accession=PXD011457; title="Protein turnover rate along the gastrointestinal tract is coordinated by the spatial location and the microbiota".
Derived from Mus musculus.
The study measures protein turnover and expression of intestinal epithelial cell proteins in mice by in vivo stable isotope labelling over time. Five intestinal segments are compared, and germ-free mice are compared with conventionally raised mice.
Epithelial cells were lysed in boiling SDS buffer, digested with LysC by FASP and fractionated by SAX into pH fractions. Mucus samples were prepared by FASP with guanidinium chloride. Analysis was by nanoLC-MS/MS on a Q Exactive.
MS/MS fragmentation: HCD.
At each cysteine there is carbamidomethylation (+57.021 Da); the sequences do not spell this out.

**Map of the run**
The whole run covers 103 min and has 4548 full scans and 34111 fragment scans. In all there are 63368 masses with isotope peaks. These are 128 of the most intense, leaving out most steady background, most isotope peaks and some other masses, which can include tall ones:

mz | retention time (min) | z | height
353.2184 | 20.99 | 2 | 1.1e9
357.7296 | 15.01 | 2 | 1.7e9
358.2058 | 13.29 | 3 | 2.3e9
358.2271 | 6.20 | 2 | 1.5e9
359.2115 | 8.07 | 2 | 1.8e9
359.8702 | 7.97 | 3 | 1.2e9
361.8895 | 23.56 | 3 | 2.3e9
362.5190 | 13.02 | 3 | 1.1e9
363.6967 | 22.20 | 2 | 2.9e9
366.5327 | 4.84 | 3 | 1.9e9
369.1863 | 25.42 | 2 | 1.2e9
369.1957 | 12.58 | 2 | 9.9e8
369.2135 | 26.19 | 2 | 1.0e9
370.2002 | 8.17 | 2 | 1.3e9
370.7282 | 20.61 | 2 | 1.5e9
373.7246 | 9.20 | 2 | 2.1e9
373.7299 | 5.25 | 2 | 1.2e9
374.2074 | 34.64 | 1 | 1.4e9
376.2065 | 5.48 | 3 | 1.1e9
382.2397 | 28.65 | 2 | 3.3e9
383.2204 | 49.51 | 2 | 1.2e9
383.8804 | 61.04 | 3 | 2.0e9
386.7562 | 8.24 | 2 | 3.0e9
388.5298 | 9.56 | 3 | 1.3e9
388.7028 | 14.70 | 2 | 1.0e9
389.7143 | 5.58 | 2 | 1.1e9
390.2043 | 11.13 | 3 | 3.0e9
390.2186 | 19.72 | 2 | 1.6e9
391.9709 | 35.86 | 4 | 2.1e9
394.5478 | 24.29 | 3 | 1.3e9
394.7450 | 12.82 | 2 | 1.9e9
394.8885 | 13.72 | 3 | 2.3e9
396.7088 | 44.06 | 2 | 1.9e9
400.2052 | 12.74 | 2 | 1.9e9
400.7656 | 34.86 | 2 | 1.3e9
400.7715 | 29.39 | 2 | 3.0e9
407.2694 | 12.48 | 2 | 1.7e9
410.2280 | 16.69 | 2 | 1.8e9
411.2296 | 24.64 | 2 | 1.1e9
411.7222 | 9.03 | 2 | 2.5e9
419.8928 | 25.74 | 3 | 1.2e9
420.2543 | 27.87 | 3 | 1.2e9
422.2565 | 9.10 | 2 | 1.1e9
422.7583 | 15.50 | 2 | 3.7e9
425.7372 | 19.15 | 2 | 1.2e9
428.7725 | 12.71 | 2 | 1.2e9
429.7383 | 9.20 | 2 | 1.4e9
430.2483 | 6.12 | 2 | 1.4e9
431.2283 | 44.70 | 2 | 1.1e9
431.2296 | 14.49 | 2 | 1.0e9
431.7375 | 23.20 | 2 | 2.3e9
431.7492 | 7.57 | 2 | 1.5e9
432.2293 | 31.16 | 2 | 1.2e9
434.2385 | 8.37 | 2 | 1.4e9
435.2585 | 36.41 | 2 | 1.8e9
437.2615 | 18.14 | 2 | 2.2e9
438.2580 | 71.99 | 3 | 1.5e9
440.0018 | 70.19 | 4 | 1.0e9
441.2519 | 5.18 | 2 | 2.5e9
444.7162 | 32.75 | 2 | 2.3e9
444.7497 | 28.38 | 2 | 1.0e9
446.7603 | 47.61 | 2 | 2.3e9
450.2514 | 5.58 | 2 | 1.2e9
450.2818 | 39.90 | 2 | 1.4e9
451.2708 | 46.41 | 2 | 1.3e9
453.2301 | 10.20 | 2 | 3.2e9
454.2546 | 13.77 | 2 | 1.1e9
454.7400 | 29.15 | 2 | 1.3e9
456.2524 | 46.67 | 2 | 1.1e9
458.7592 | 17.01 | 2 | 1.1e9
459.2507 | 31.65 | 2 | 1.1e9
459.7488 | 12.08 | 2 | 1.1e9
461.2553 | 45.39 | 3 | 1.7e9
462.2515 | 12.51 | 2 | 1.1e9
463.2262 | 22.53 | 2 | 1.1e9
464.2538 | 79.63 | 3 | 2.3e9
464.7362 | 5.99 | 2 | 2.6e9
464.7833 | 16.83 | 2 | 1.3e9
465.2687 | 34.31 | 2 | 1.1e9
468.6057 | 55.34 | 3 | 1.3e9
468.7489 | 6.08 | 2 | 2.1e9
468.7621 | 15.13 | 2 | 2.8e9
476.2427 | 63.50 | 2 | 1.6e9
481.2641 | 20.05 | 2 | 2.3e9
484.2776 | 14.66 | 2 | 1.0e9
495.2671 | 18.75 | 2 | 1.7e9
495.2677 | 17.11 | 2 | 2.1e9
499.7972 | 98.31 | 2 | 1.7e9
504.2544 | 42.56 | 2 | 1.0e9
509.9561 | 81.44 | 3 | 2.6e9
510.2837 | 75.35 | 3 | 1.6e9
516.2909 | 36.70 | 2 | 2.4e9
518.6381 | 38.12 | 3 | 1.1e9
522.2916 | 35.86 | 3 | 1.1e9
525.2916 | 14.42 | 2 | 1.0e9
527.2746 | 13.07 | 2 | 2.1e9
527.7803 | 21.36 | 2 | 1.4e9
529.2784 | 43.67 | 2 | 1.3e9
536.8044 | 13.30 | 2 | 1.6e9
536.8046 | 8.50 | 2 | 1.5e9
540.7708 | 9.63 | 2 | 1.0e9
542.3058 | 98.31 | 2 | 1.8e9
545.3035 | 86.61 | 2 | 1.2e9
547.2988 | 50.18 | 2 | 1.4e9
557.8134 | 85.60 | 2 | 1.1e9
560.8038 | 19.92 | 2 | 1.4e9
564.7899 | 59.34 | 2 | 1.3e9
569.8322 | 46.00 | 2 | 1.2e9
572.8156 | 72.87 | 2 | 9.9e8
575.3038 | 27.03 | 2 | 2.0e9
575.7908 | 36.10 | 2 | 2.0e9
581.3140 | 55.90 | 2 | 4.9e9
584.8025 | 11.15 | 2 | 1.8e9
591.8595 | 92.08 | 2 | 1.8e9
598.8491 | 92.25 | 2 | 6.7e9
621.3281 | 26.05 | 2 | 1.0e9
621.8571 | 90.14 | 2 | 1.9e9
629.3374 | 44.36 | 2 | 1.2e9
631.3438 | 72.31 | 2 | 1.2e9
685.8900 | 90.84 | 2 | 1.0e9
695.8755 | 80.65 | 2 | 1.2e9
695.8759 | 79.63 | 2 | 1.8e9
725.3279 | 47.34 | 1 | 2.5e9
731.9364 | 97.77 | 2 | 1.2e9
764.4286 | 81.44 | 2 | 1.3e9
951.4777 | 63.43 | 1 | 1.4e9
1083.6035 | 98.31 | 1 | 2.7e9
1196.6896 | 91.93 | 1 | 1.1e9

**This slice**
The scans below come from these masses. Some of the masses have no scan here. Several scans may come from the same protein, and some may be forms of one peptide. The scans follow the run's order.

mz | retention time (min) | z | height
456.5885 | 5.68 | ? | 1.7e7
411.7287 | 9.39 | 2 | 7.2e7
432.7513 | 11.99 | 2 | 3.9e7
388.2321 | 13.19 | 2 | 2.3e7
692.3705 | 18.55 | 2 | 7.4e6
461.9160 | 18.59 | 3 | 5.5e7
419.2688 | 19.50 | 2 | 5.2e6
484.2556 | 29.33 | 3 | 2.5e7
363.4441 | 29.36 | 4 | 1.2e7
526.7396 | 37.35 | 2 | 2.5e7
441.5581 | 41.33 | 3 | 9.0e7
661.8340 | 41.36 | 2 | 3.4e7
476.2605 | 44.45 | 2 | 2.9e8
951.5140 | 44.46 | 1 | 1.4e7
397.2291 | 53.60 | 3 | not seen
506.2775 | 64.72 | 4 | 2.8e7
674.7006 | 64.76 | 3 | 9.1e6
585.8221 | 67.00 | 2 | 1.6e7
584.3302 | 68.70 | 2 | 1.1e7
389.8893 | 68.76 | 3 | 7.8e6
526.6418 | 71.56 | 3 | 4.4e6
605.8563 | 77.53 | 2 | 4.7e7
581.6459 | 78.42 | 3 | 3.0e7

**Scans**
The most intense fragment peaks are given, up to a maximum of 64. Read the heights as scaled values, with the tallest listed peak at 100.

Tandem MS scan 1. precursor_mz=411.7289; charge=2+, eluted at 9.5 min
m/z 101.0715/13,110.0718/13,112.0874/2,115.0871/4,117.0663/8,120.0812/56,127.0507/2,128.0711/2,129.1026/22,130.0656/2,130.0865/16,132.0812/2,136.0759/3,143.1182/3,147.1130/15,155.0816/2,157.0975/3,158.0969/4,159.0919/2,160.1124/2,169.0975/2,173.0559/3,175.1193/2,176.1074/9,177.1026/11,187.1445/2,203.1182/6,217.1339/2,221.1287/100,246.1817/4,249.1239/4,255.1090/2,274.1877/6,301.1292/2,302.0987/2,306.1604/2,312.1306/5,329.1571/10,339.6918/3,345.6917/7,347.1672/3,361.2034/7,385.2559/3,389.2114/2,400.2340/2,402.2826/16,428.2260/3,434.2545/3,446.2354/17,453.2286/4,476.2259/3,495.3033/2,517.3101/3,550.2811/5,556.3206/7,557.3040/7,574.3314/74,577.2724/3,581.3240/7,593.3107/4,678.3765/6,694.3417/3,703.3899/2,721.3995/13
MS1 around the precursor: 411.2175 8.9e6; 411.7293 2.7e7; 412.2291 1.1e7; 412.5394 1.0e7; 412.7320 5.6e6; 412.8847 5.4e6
Top hit: TFGDRVK (near certain)
Protein: Lactase/phlorizin hydrolase (Lct, F8VPT3)
Labelled peaks: 112.0874 [imm(R-NH3)], 120.0812 [imm(F)], 129.1026 [y1-H2O], 130.0865 [y1-NH3], 147.1130 [y1], 173.0559 [GD internal], 221.1287 [a2], 246.1817 [y2], 249.1239 [b2], 329.1571 [GDR internal], 361.2034 [y6^2+], 385.2559 [y3-NH3], 402.2826 [y3], 428.2260 [GDRV internal], 476.2259 [FGDR internal], 517.3101 [y4], 556.3206 [y5-H2O], 557.3040 [y5-NH3], 574.3314 [y5], 577.2724 [b5], 703.3899 [y6-H2O], 721.3995 [y6]

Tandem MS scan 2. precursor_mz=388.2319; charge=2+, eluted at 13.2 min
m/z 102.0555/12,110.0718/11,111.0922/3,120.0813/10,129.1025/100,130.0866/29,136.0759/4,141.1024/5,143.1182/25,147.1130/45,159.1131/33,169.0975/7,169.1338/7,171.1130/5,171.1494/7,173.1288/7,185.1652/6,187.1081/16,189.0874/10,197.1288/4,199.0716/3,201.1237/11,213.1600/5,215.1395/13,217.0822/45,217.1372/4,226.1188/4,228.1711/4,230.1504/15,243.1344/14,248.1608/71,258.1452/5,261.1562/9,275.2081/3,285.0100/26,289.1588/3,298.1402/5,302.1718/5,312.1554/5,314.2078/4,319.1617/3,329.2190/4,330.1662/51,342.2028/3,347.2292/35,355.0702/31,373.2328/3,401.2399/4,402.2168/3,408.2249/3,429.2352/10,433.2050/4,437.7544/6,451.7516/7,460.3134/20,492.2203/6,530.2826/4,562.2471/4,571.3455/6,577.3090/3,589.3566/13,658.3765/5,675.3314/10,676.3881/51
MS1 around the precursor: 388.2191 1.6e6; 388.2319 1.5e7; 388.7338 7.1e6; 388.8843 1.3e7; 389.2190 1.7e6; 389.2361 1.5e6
Top hit: VSEIVTK (near certain)
Protein: Heat shock 70 kDa protein 4L (Hspa4l, P48722)
Labelled peaks: 102.0555 [imm(E)], 129.1025 [y1-H2O], 130.0866 [y1-NH3], 147.1130 [y1], 159.1131 [a2], 169.0975 [b2-H2O], 173.1288 [VT-CO internal], 185.1652 [IV-CO internal], 187.1081 [b2], 189.0874 [SE-CO internal], 199.0716 [SE-H2O internal], 201.1237 [VT internal], 213.1600 [IV internal], 215.1395 [EI-CO internal], 217.0822 [SE internal], 230.1504 [y2-H2O], 243.1344 [EI internal], 248.1608 [y2], 298.1402 [b3-H2O], 312.1554 [SEI-H2O internal], 314.2078 [IVT internal], 329.2190 [y3-H2O], 330.1662 [SEI internal], 342.2028 [EIV internal], 347.2292 [y3], 401.2399 [a4], 429.2352 [b4], 460.3134 [y4], 571.3455 [y5-H2O], 589.3566 [y5], 658.3765 [y6-H2O], 676.3881 [y6]

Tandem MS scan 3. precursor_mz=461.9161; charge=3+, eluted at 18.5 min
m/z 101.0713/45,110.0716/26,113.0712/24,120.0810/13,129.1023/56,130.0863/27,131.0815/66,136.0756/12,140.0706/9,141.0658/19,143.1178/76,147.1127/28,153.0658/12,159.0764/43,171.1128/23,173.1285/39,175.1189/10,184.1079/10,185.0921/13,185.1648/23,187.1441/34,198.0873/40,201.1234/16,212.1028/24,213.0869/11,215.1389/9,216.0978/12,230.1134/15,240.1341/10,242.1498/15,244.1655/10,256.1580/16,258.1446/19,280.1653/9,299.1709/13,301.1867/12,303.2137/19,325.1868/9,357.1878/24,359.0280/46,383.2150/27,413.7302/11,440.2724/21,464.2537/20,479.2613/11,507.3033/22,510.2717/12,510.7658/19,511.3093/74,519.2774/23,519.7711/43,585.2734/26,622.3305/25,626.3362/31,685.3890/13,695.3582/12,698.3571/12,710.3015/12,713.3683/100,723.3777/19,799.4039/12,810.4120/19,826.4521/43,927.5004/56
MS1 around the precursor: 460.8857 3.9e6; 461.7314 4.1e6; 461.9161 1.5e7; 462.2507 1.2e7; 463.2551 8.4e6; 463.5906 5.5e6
Top hit: ASGLQTLSDAHRK (near certain)
Protein: Lactase/phlorizin hydrolase (Lct, F8VPT3)
Labelled peaks: 101.0713 [imm(Q)], 110.0716 [imm(H)], 129.1023 [y1-H2O], 130.0863 [y1-NH3], 131.0815 [a2], 141.0658 [b2-H2O], 143.1178 [GL-CO internal], 147.1127 [y1], 159.0764 [b2], 171.1128 [GL internal], 173.1285 [LS-CO internal], 187.1441 [TL-CO internal], 198.0873 [b3-H2O], 201.1234 [LS internal], 212.1028 [QT-H2O internal], 215.1389 [TL internal], 216.0978 [b3], 230.1134 [QT internal], 240.1341 [SGL-H2O internal], 242.1498 [LQ internal], 256.1580 [y4^2+], 258.1446 [SGL internal], 299.1709 [GLQ internal], 303.2137 [y2], 357.1878 [y6^2+], 413.7302 [y7^2+], 440.2724 [y3], 464.2537 [y8^2+], 511.3093 [y4], 519.2774 [y9-H2O^2+], 519.7711 [y9-NH3^2+], 626.3362 [y5], 695.3582 [y6-H2O], 713.3683 [y6], 826.4521 [y7], 927.5004 [y8]

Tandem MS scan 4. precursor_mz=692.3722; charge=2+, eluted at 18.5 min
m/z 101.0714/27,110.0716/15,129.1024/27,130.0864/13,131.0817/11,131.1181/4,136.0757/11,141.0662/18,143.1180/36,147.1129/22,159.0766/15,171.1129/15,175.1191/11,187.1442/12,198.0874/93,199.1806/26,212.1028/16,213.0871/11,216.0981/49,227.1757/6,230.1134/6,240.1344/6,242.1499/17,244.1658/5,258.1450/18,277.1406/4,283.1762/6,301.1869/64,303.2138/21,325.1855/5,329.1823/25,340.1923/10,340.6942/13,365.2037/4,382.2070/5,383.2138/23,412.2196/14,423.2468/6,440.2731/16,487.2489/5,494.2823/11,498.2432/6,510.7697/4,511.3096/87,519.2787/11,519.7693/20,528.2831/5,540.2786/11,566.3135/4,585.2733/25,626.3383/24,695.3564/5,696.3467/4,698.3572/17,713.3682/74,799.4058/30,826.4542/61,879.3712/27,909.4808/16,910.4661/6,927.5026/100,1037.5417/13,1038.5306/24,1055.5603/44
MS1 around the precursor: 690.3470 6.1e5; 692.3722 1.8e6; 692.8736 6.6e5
The same neutral mass as scan 3, at another charge and at about the same time. Recurring here: that scan's y1, y2, y3, y4, y5, y6, y7 and y8.
Top hit: ASGLQTLSDAHRK (near certain)
Protein: Lactase/phlorizin hydrolase (Lct, F8VPT3)
Labelled peaks: 101.0714 [imm(Q)], 110.0716 [imm(H)], 129.1024 [y1-H2O], 130.0864 [y1-NH3], 131.0817 [a2], 141.0662 [b2-H2O], 143.1180 [GL-CO internal], 147.1129 [y1], 159.0766 [b2], 171.1129 [GL internal], 198.0874 [b3-H2O], 212.1028 [QT-H2O internal], 216.0981 [b3], 230.1134 [QT internal], 240.1344 [SGL-H2O internal], 242.1499 [LQ internal], 258.1450 [SGL internal], 301.1869 [a4], 303.2138 [y2], 329.1823 [b4], 365.2037 [AHR internal], 423.2468 [y3-NH3], 440.2731 [y3], 494.2823 [y4-NH3], 511.3096 [y4], 519.2787 [y9-H2O^2+], 519.7693 [y9-NH3^2+], 528.2831 [y9^2+], 540.2786 [b6-H2O], 626.3383 [y5], 695.3564 [y6-H2O], 696.3467 [y6-NH3], 713.3682 [y6], 826.4542 [y7], 927.5026 [y8], 1037.5417 [y9-H2O], 1038.5306 [y9-NH3], 1055.5603 [y9]

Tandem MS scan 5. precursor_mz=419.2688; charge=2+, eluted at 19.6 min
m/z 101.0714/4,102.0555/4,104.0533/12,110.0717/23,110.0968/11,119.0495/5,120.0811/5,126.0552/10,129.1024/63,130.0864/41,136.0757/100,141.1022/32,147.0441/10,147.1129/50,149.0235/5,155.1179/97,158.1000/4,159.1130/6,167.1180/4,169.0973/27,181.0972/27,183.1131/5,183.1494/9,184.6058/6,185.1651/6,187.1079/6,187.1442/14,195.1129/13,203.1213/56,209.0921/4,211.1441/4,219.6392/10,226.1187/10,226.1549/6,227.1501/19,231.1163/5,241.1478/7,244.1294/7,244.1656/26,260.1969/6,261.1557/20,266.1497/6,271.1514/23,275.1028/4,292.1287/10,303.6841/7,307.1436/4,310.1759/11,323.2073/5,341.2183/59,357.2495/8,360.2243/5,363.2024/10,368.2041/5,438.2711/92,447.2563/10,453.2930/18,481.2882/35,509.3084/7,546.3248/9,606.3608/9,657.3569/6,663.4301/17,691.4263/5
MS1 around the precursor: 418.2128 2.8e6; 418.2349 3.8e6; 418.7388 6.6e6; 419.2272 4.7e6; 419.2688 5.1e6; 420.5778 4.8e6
Top hit: RNPLPLK (very likely)
Protein: Lactase/phlorizin hydrolase (Lct, F8VPT3)
Labelled peaks: 129.1024 [y1-H2O], 130.0864 [y1-NH3], 147.1129 [y1], 241.1478 [b4^2+], 260.1969 [y2], 271.1514 [b2], 341.2183 [y6^2+], 357.2495 [y3], 368.2041 [b3], 453.2930 [a4], 481.2882 [b4], 663.4301 [a6], 691.4263 [b6]

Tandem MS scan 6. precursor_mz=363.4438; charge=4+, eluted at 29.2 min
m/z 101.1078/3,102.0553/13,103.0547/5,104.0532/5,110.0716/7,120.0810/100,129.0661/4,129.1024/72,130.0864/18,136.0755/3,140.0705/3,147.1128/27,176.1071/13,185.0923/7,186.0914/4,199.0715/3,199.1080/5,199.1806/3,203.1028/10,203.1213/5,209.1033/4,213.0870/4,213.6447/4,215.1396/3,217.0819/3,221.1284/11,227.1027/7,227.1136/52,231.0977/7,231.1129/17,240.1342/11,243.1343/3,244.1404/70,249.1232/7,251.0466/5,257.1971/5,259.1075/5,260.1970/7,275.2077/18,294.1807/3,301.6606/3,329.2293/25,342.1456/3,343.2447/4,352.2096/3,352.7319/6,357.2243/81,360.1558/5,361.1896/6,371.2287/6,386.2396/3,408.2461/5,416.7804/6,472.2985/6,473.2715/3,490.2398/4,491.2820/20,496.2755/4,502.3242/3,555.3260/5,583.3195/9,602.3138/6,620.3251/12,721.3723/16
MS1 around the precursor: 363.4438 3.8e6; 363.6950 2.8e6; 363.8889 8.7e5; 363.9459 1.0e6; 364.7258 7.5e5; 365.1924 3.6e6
Top hit: SRLPEFTESEKK (near certain)
Protein: Lactase/phlorizin hydrolase (Lct, F8VPT3)
Labelled peaks: 101.1078 [imm(K)], 102.0553 [imm(E)], 120.0810 [imm(F)], 129.1024 [y1-H2O], 130.0864 [y1-NH3], 147.1128 [y1], 199.0715 [ES-H2O internal], 199.1080 [PE-CO internal], 203.1028 [TE-CO internal], 213.0870 [TE-H2O internal], 217.0819 [ES internal], 221.1284 [FT-CO internal], 227.1027 [PE internal], 227.1136 [b2-NH3], 231.0977 [TE internal], 231.1129 [FT-H2O internal], 244.1404 [b2], 249.1232 [FT internal], 257.1971 [y2-H2O], 275.2077 [y2], 301.6606 [y5-H2O^2+], 329.2293 [a3], 357.2243 [b3], 361.1896 [y6^2+], 386.2396 [y3-H2O], 473.2715 [y4-H2O], 490.2398 [y8-H2O^2+], 491.2820 [y4], 555.3260 [a5], 583.3195 [b5], 602.3138 [y5-H2O], 620.3251 [y5], 721.3723 [y6]

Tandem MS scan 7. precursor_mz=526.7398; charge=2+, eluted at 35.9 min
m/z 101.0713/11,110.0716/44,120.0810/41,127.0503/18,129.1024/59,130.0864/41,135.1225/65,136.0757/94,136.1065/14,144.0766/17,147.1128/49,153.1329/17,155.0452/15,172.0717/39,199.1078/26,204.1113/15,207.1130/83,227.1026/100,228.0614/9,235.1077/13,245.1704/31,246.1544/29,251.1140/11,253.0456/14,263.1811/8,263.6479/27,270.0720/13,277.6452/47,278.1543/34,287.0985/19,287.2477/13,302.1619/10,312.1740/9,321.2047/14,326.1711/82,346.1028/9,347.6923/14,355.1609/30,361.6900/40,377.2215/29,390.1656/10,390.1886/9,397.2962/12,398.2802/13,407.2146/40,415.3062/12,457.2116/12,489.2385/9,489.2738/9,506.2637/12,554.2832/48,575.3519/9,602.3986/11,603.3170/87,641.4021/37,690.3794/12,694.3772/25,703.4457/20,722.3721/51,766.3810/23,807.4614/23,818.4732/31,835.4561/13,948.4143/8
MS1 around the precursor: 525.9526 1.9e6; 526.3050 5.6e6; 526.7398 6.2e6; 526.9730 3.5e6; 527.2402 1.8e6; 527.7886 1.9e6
Top hit: NGDYPEVMK (near certain)
Protein: Lactase/phlorizin hydrolase (Lct, F8VPT3)
Labelled peaks: 129.1024 [y1-H2O], 130.0864 [y1-NH3], 136.0757 [imm(Y)], 144.0766 [a2], 147.1128 [y1], 155.0452 [b2-NH3], 172.0717 [b2], 270.0720 [b3-NH3], 278.1543 [y2], 287.0985 [b3], 302.1619 [y5^2+], 326.1711 [PEV internal], 377.2215 [y3], 390.1656 [YPE internal], 457.2116 [PEVM internal], 489.2385 [y4-NH3], 506.2637 [y4], 603.3170 [y5], 766.3810 [y6]

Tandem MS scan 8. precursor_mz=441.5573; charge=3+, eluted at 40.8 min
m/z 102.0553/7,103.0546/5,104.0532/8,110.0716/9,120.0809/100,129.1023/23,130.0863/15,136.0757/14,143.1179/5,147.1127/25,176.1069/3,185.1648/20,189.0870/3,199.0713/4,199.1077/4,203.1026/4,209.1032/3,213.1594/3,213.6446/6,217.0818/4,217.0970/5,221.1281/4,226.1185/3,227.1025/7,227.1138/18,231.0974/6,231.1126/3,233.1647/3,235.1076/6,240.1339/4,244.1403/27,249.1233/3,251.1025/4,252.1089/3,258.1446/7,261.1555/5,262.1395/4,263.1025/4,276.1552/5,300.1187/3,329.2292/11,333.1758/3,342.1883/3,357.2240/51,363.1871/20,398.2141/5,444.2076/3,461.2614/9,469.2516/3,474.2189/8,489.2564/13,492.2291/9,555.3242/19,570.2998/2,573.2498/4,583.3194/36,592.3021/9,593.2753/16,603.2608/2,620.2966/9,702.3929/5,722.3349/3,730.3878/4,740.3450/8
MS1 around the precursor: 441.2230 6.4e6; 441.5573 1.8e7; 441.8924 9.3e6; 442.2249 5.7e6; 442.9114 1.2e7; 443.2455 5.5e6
Against scan 6, this peptide measures about 128.10 Da lighter. Recurring here: that scan's b2, b3, b5 and y1. Shifted by that mass: scan 6's y4 to 363.1871 (y3 here), y5 to 492.2291 (y4 here), y6 to 593.2753 (y5 here).
Top hit: SRLPEFTESEK (near certain)
Protein: Lactase/phlorizin hydrolase (Lct, F8VPT3)
Labelled peaks: 102.0553 [imm(E)], 120.0809 [imm(F)], 129.1023 [y1-H2O], 130.0863 [y1-NH3], 147.1127 [y1], 189.0870 [ES-CO internal], 199.0713 [ES-H2O internal], 199.1077 [PE-CO internal], 203.1026 [TE-CO internal], 217.0818 [ES internal], 221.1281 [FT-CO internal], 227.1025 [PE internal], 227.1138 [b2-NH3], 231.0974 [TE internal], 231.1126 [FT-H2O internal], 244.1403 [b2], 249.1233 [FT internal], 258.1446 [y2-H2O], 276.1552 [y2], 329.2292 [a3], 357.2240 [b3], 363.1871 [y3], 474.2189 [y4-H2O], 492.2291 [y4], 555.3242 [a5], 583.3194 [b5], 593.2753 [y5], 702.3929 [a6], 722.3349 [y6-H2O], 730.3878 [b6], 740.3450 [y6]

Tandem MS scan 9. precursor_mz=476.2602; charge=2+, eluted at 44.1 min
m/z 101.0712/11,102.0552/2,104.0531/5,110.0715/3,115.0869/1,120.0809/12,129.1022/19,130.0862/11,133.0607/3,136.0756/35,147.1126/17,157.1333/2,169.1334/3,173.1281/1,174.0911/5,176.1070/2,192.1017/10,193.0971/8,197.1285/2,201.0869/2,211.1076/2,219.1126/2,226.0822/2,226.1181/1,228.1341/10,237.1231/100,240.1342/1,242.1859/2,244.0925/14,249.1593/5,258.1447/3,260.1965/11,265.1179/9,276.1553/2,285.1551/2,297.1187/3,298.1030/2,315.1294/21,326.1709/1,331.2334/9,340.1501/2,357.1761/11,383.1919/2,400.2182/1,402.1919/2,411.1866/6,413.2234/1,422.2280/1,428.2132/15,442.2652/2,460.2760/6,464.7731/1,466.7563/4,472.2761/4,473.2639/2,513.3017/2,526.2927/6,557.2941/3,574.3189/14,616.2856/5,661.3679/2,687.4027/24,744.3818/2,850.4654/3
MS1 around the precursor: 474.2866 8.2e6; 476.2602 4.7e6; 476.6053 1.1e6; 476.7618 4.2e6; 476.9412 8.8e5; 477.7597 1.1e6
Top hit: TYINEALK (near certain)
Protein: Lactase/phlorizin hydrolase (Lct, F8VPT3)
Labelled peaks: 102.0552 [imm(E)], 129.1022 [y1-H2O], 130.0862 [y1-NH3], 136.0756 [imm(Y)], 147.1126 [y1], 201.0869 [EA internal], 226.0822 [NE-H2O internal], 228.1341 [IN internal], 237.1231 [a2], 242.1859 [y2-H2O], 244.0925 [NE internal], 260.1965 [y2], 265.1179 [b2], 297.1187 [NEA-H2O internal], 315.1294 [NEA internal], 331.2334 [y3], 357.1761 [INE internal], 428.2132 [INEA internal], 442.2652 [y4-H2O], 460.2760 [y4], 557.2941 [y5-NH3], 574.3189 [y5], 687.4027 [y6], 850.4654 [y7]

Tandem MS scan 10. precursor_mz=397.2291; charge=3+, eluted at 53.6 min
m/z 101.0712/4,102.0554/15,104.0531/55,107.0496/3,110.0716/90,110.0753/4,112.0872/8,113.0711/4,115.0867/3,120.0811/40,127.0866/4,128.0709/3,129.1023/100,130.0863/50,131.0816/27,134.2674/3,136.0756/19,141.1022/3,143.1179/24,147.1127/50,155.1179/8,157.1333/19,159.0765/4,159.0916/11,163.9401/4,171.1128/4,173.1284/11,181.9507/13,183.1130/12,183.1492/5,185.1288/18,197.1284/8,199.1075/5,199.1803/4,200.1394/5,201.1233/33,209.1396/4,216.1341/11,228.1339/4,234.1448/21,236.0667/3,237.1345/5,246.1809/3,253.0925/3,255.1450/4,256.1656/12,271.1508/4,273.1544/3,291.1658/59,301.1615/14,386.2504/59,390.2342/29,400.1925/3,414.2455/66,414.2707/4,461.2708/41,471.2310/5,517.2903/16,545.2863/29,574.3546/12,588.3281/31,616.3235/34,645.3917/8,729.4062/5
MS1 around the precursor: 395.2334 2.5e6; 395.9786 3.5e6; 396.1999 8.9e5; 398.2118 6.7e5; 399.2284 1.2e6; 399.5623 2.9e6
Top hit: RGSIMALAVGSK (near certain)
Protein: Collagen alpha-3(VI) chain (Col6a3, E9PWQ3)
Labelled peaks: 104.0531 [imm(M)], 112.0872 [imm(R-NH3)], 129.1023 [y1-H2O], 130.0863 [y1-NH3], 143.1179 [AV-CO internal], 147.1127 [y1], 157.1333 [AL-CO internal], 171.1128 [AV internal], 173.1284 [SI-CO internal], 183.1130 [SI-H2O internal], 185.1288 [AL internal], 201.1233 [SI internal], 216.1341 [y2-H2O], 228.1339 [AVG internal], 234.1448 [y2], 256.1656 [ALA internal], 273.1544 [y3-H2O], 291.1658 [y3], 301.1615 [b3], 386.2504 [a4], 390.2342 [y4], 414.2455 [b4], 461.2708 [y5], 517.2903 [y11^2+], 545.2863 [b5], 574.3546 [y6], 588.3281 [a6], 616.3235 [b6], 645.3917 [y7], 729.4062 [b7]

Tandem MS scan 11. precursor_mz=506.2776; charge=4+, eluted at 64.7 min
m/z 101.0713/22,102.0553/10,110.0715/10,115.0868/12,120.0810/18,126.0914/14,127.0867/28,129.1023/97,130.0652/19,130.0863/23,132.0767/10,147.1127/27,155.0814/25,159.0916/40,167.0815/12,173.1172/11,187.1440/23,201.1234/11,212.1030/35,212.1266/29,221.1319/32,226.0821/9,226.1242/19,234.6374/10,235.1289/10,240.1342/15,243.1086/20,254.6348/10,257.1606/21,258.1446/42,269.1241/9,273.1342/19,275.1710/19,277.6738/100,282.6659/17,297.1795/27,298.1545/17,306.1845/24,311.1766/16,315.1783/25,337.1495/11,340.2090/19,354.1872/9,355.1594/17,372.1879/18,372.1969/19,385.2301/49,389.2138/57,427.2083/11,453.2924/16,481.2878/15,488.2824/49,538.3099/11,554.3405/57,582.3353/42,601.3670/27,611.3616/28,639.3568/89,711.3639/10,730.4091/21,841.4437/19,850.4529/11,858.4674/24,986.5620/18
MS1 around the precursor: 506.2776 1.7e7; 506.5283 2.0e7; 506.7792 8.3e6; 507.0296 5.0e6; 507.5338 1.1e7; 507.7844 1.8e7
Top hit: TGRGPLGPNWKQELVNQK (near certain)
Protein: Phosphatidylinositol transfer protein alpha isoform (Pitpna, P53810)
Labelled peaks: 101.0713 [imm(Q)], 102.0553 [imm(E)], 127.0867 [GP-CO internal], 129.1023 [y1-H2O], 130.0863 [y1-NH3], 147.1127 [y1], 155.0814 [GP internal], 159.0916 [imm(W)], 212.1030 [PN internal], 226.1242 [b5-H2O^2+], 235.1289 [b5^2+], 243.1086 [NQ internal], 257.1606 [y2-H2O], 258.1446 [y2-NH3], 269.1241 [GPN internal], 275.1710 [y2], 282.6659 [b6-H2O^2+], 298.1545 [b3-NH3], 311.1766 [b7-H2O^2+], 315.1783 [b3], 354.1872 [b4-H2O], 372.1879 [y3-NH3], 372.1969 [b4], 389.2138 [y3], 488.2824 [y4], 554.3405 [a6], 582.3353 [b6], 601.3670 [y5], 611.3616 [a7], 639.3568 [b7], 711.3639 [b13^2+], 730.4091 [y6], 841.4437 [y7-NH3], 850.4529 [b9], 858.4674 [y7], 986.5620 [y8]

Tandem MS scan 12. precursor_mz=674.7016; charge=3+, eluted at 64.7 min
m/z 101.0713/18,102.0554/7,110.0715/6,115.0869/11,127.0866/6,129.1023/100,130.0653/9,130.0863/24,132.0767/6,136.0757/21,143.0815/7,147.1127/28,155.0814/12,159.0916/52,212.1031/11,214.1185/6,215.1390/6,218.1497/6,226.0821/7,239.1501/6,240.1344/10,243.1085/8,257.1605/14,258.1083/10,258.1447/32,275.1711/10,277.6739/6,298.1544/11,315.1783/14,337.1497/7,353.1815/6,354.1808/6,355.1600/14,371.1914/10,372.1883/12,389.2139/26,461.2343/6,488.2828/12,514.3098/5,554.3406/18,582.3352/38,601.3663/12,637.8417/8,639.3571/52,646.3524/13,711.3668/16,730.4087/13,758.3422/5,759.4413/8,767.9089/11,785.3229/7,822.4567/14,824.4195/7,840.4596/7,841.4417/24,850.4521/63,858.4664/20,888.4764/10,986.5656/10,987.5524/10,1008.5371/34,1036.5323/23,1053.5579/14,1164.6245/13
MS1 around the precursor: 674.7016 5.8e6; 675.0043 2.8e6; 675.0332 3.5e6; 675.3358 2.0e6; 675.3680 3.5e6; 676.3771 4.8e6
The same neutral mass as scan 11, in a different charge state and at about the same time. Shared peaks include that scan's y1, y2, y3, y4, y5, y6, y7 and y8.
Top hit: TGRGPLGPNWKQELVNQK (near certain)
Protein: Phosphatidylinositol transfer protein alpha isoform (Pitpna, P53810)
Labelled peaks: 101.0713 [imm(Q)], 102.0554 [imm(E)], 127.0866 [GP-CO internal], 129.1023 [y1-H2O], 130.0863 [y1-NH3], 147.1127 [y1], 155.0814 [GP internal], 159.0916 [imm(W)], 212.1031 [PN internal], 214.1185 [VN internal], 243.1085 [NQ internal], 257.1605 [y2-H2O], 258.1083 [QE internal], 258.1447 [y2-NH3], 275.1711 [y2], 298.1544 [b3-NH3], 315.1783 [b3], 353.1815 [QEL-H2O internal], 371.1914 [QEL internal], 372.1883 [y3-NH3], 389.2139 [y3], 488.2828 [y4], 554.3406 [a6], 582.3352 [b6], 601.3663 [y5], 637.8417 [b12-H2O^2+], 639.3571 [b7], 711.3668 [b13^2+], 730.4087 [y6], 767.9089 [b14^2+], 822.4567 [a9], 840.4596 [y7-H2O], 841.4417 [y7-NH3], 850.4521 [b9], 858.4664 [y7], 986.5656 [y8], 1008.5371 [a10], 1036.5323 [b10], 1164.6245 [b11]

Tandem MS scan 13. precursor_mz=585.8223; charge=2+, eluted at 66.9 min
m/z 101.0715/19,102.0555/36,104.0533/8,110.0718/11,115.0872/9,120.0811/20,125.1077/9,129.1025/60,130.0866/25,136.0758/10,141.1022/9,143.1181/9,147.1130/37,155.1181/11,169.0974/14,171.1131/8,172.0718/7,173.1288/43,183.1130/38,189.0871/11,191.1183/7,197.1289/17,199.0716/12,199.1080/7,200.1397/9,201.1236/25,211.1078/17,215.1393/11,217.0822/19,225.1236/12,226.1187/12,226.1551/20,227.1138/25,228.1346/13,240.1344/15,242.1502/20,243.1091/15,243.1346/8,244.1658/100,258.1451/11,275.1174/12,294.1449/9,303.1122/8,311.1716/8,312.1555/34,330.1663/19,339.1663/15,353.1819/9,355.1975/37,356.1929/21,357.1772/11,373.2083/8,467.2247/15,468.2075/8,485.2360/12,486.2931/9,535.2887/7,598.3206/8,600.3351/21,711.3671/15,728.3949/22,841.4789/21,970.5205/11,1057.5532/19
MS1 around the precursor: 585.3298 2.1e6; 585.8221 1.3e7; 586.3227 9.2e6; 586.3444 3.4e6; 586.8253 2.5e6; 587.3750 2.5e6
Top hit: LSELQNLEPK (near certain)
Protein: Lactase/phlorizin hydrolase (Lct, F8VPT3)
Labelled peaks: 101.0715 [imm(Q)], 102.0555 [imm(E)], 129.1025 [y1-H2O], 130.0866 [y1-NH3], 147.1130 [y1], 173.1288 [a2], 183.1130 [b2-H2O], 189.0871 [SE-CO internal], 199.0716 [SE-H2O internal], 200.1397 [NL-CO internal], 201.1236 [b2], 215.1393 [EL-CO internal], 217.0822 [SE internal], 225.1236 [EL-H2O internal], 226.1551 [y2-H2O], 228.1346 [NL internal], 242.1502 [LQ internal], 243.1091 [QN internal], 243.1346 [EL internal], 244.1658 [y2], 312.1555 [b3-H2O], 330.1663 [b3], 339.1663 [NLE-H2O internal], 355.1975 [y3-H2O], 356.1929 [LQN internal], 357.1772 [NLE internal], 373.2083 [y3], 485.2360 [ELQN internal], 486.2931 [y4], 600.3351 [y5], 711.3671 [y6-NH3], 728.3949 [y6], 841.4789 [y7], 970.5205 [y8], 1057.5532 [y9]

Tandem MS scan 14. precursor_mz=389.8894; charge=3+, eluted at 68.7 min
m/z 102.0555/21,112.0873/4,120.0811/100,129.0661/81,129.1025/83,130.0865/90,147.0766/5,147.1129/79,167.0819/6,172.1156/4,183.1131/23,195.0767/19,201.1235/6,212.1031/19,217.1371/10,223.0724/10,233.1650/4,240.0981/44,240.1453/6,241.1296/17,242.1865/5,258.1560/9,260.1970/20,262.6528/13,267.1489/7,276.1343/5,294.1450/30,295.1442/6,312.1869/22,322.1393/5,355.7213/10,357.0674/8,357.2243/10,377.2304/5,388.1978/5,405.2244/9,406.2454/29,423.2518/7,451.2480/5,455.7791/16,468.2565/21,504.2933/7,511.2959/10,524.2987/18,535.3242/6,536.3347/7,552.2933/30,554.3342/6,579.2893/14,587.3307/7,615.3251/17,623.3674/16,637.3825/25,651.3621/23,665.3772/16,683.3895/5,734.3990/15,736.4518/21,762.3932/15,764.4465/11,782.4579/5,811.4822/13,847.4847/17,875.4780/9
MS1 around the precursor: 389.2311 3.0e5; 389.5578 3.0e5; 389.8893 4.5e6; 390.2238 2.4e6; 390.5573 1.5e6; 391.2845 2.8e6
Top hit: EQVTRFFLK (near certain)
Protein: Heat shock 70 kDa protein 4L (Hspa4l, P48722)
Labelled peaks: 102.0555 [a1], 112.0873 [imm(R-NH3)], 120.0811 [imm(F)], 129.1025 [y1-H2O], 130.0865 [y1-NH3], 147.1129 [y1], 240.0981 [b2-H2O], 242.1865 [y2-H2O], 260.1970 [y2], 355.7213 [y5^2+], 357.2243 [VTR internal], 405.2244 [TRF internal], 406.2454 [y6^2+], 451.2480 [RFF internal], 455.7791 [y7^2+], 504.2933 [VTRF internal], 511.2959 [y8-NH3^2+], 552.2933 [TRFF internal], 554.3342 [y4], 811.4822 [y6]

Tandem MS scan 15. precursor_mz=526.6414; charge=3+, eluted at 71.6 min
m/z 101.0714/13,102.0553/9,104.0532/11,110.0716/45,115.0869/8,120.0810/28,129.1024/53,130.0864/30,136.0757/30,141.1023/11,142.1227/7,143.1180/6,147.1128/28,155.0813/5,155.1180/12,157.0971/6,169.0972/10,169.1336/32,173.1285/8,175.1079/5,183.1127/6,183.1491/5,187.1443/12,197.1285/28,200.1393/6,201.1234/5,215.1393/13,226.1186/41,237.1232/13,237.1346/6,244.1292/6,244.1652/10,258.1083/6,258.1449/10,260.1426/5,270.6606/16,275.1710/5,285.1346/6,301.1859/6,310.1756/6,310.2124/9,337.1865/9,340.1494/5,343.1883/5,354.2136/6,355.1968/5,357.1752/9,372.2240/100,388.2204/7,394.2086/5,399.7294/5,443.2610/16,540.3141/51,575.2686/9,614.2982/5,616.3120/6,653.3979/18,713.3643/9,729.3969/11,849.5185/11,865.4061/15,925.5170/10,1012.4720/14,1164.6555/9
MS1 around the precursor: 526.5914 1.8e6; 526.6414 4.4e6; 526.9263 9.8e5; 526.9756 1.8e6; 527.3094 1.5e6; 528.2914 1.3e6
Top hit: MKQEVLPVLPAPQK (near certain)
Protein: Endoplasmic reticulum mannosyl-oligosaccharide 1,2-alpha-mannosidase (Man1b1, A2AJ15)
Labelled peaks: 101.0714 [imm(Q)], 102.0553 [imm(E)], 104.0532 [imm(M)], 129.1024 [y1-H2O], 130.0864 [y1-NH3], 147.1128 [y1], 258.1449 [y2-NH3], 260.1426 [b2], 270.6606 [y5^2+], 275.1710 [y2], 310.2124 [VLP internal], 354.2136 [y3-H2O], 355.1968 [y3-NH3], 357.1752 [QEV internal], 372.2240 [y3], 394.2086 [PAPQ internal], 443.2610 [y4], 540.3141 [y5], 616.3120 [b5], 653.3979 [y6], 729.3969 [b6], 849.5185 [y8], 925.5170 [b8]

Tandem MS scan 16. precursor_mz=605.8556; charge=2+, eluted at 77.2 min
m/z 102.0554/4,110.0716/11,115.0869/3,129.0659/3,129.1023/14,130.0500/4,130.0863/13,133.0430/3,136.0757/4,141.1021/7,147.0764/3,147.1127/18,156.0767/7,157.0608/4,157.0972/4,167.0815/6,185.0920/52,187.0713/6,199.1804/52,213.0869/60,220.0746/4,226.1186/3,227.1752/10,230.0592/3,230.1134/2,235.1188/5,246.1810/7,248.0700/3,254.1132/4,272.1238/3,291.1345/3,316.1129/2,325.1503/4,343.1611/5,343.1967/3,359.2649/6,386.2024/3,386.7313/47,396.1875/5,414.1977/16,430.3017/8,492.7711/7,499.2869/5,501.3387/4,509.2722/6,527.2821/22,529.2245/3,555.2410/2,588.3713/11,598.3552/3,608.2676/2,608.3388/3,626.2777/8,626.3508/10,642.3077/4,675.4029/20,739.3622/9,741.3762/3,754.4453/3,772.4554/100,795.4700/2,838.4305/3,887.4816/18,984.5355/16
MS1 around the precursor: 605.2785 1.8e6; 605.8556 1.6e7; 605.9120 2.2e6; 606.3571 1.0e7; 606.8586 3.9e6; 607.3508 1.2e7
Top hit: LLPDPSSAALVK (near certain)
Protein: Lactase/phlorizin hydrolase (Lct, F8VPT3)
Labelled peaks: 129.1023 [y1-H2O], 130.0863 [y1-NH3], 147.1127 [y1], 157.0972 [PS-CO internal], 167.0815 [PS-H2O internal], 185.0920 [PS internal], 199.1804 [a2], 213.0869 [PD internal], 227.1752 [b2], 230.1134 [SAA internal], 246.1810 [y2], 254.1132 [PSS-H2O internal], 272.1238 [PSS internal], 343.1611 [PSSA internal], 343.1967 [SAAL internal], 359.2649 [y3], 386.7313 [y8^2+], 414.1977 [PSSAA internal], 430.3017 [y4], 492.7711 [y10^2+], 501.3387 [y5], 527.2821 [PSSAAL internal], 555.2410 [PDPSSA internal], 588.3713 [y6], 675.4029 [y7], 754.4453 [y8-H2O], 772.4554 [y8], 887.4816 [y9], 984.5355 [y10]

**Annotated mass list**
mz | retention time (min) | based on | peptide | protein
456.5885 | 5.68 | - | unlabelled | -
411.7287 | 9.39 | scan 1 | TFGDRVK | Lct
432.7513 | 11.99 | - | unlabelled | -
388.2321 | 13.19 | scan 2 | VSEIVTK | Hspa4l
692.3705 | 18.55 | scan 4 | ASGLQTLSDAHRK | Lct
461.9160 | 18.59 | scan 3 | ASGLQTLSDAHRK | Lct
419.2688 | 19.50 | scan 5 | RNPLPLK | Lct
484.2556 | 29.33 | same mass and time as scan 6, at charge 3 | SRLPEFTESEKK | Lct
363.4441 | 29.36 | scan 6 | SRLPEFTESEKK | Lct
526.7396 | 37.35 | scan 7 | NGDYPEVMK | Lct
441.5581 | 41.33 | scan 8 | SRLPEFTESEK | Lct
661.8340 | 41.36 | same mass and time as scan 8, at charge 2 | SRLPEFTESEK | Lct
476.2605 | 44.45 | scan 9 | TYINEALK | Lct
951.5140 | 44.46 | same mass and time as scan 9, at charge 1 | TYINEALK | Lct
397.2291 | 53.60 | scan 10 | RGSIMALAVGSK | Col6a3
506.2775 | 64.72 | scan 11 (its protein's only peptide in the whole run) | TGRGPLGPNWKQELVNQK | Pitpna (rests on one peptide)
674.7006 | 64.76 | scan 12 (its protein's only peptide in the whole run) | TGRGPLGPNWKQELVNQK | Pitpna (rests on one peptide)
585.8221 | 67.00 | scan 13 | LSELQNLEPK | Lct
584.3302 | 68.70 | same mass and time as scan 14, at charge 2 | EQVTRFFLK | Hspa4l
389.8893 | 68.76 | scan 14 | EQVTRFFLK | Hspa4l
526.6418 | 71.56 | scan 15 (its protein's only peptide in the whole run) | MKQEVLPVLPAPQK | Man1b1 (rests on one peptide)
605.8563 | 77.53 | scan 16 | LLPDPSSAALVK | Lct
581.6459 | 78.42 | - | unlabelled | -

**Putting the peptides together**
- Scans 1, 3, 4, 5, 6, 7, 8, 9, 13 and 16: 9 peptides of Lactase/phlorizin hydrolase (Lct, F8VPT3). These scans cover residues 191-203, 231-242, 266-275, 531-537, 856-862, 1298-1305, 1639-1647 and 1662-1673 of its 1931 residues.
- Scans 2 and 14: 2 peptides of Heat shock 70 kDa protein 4L (Hspa4l, P48722). These scans cover residues 352-360 and 768-774 of its 838 residues.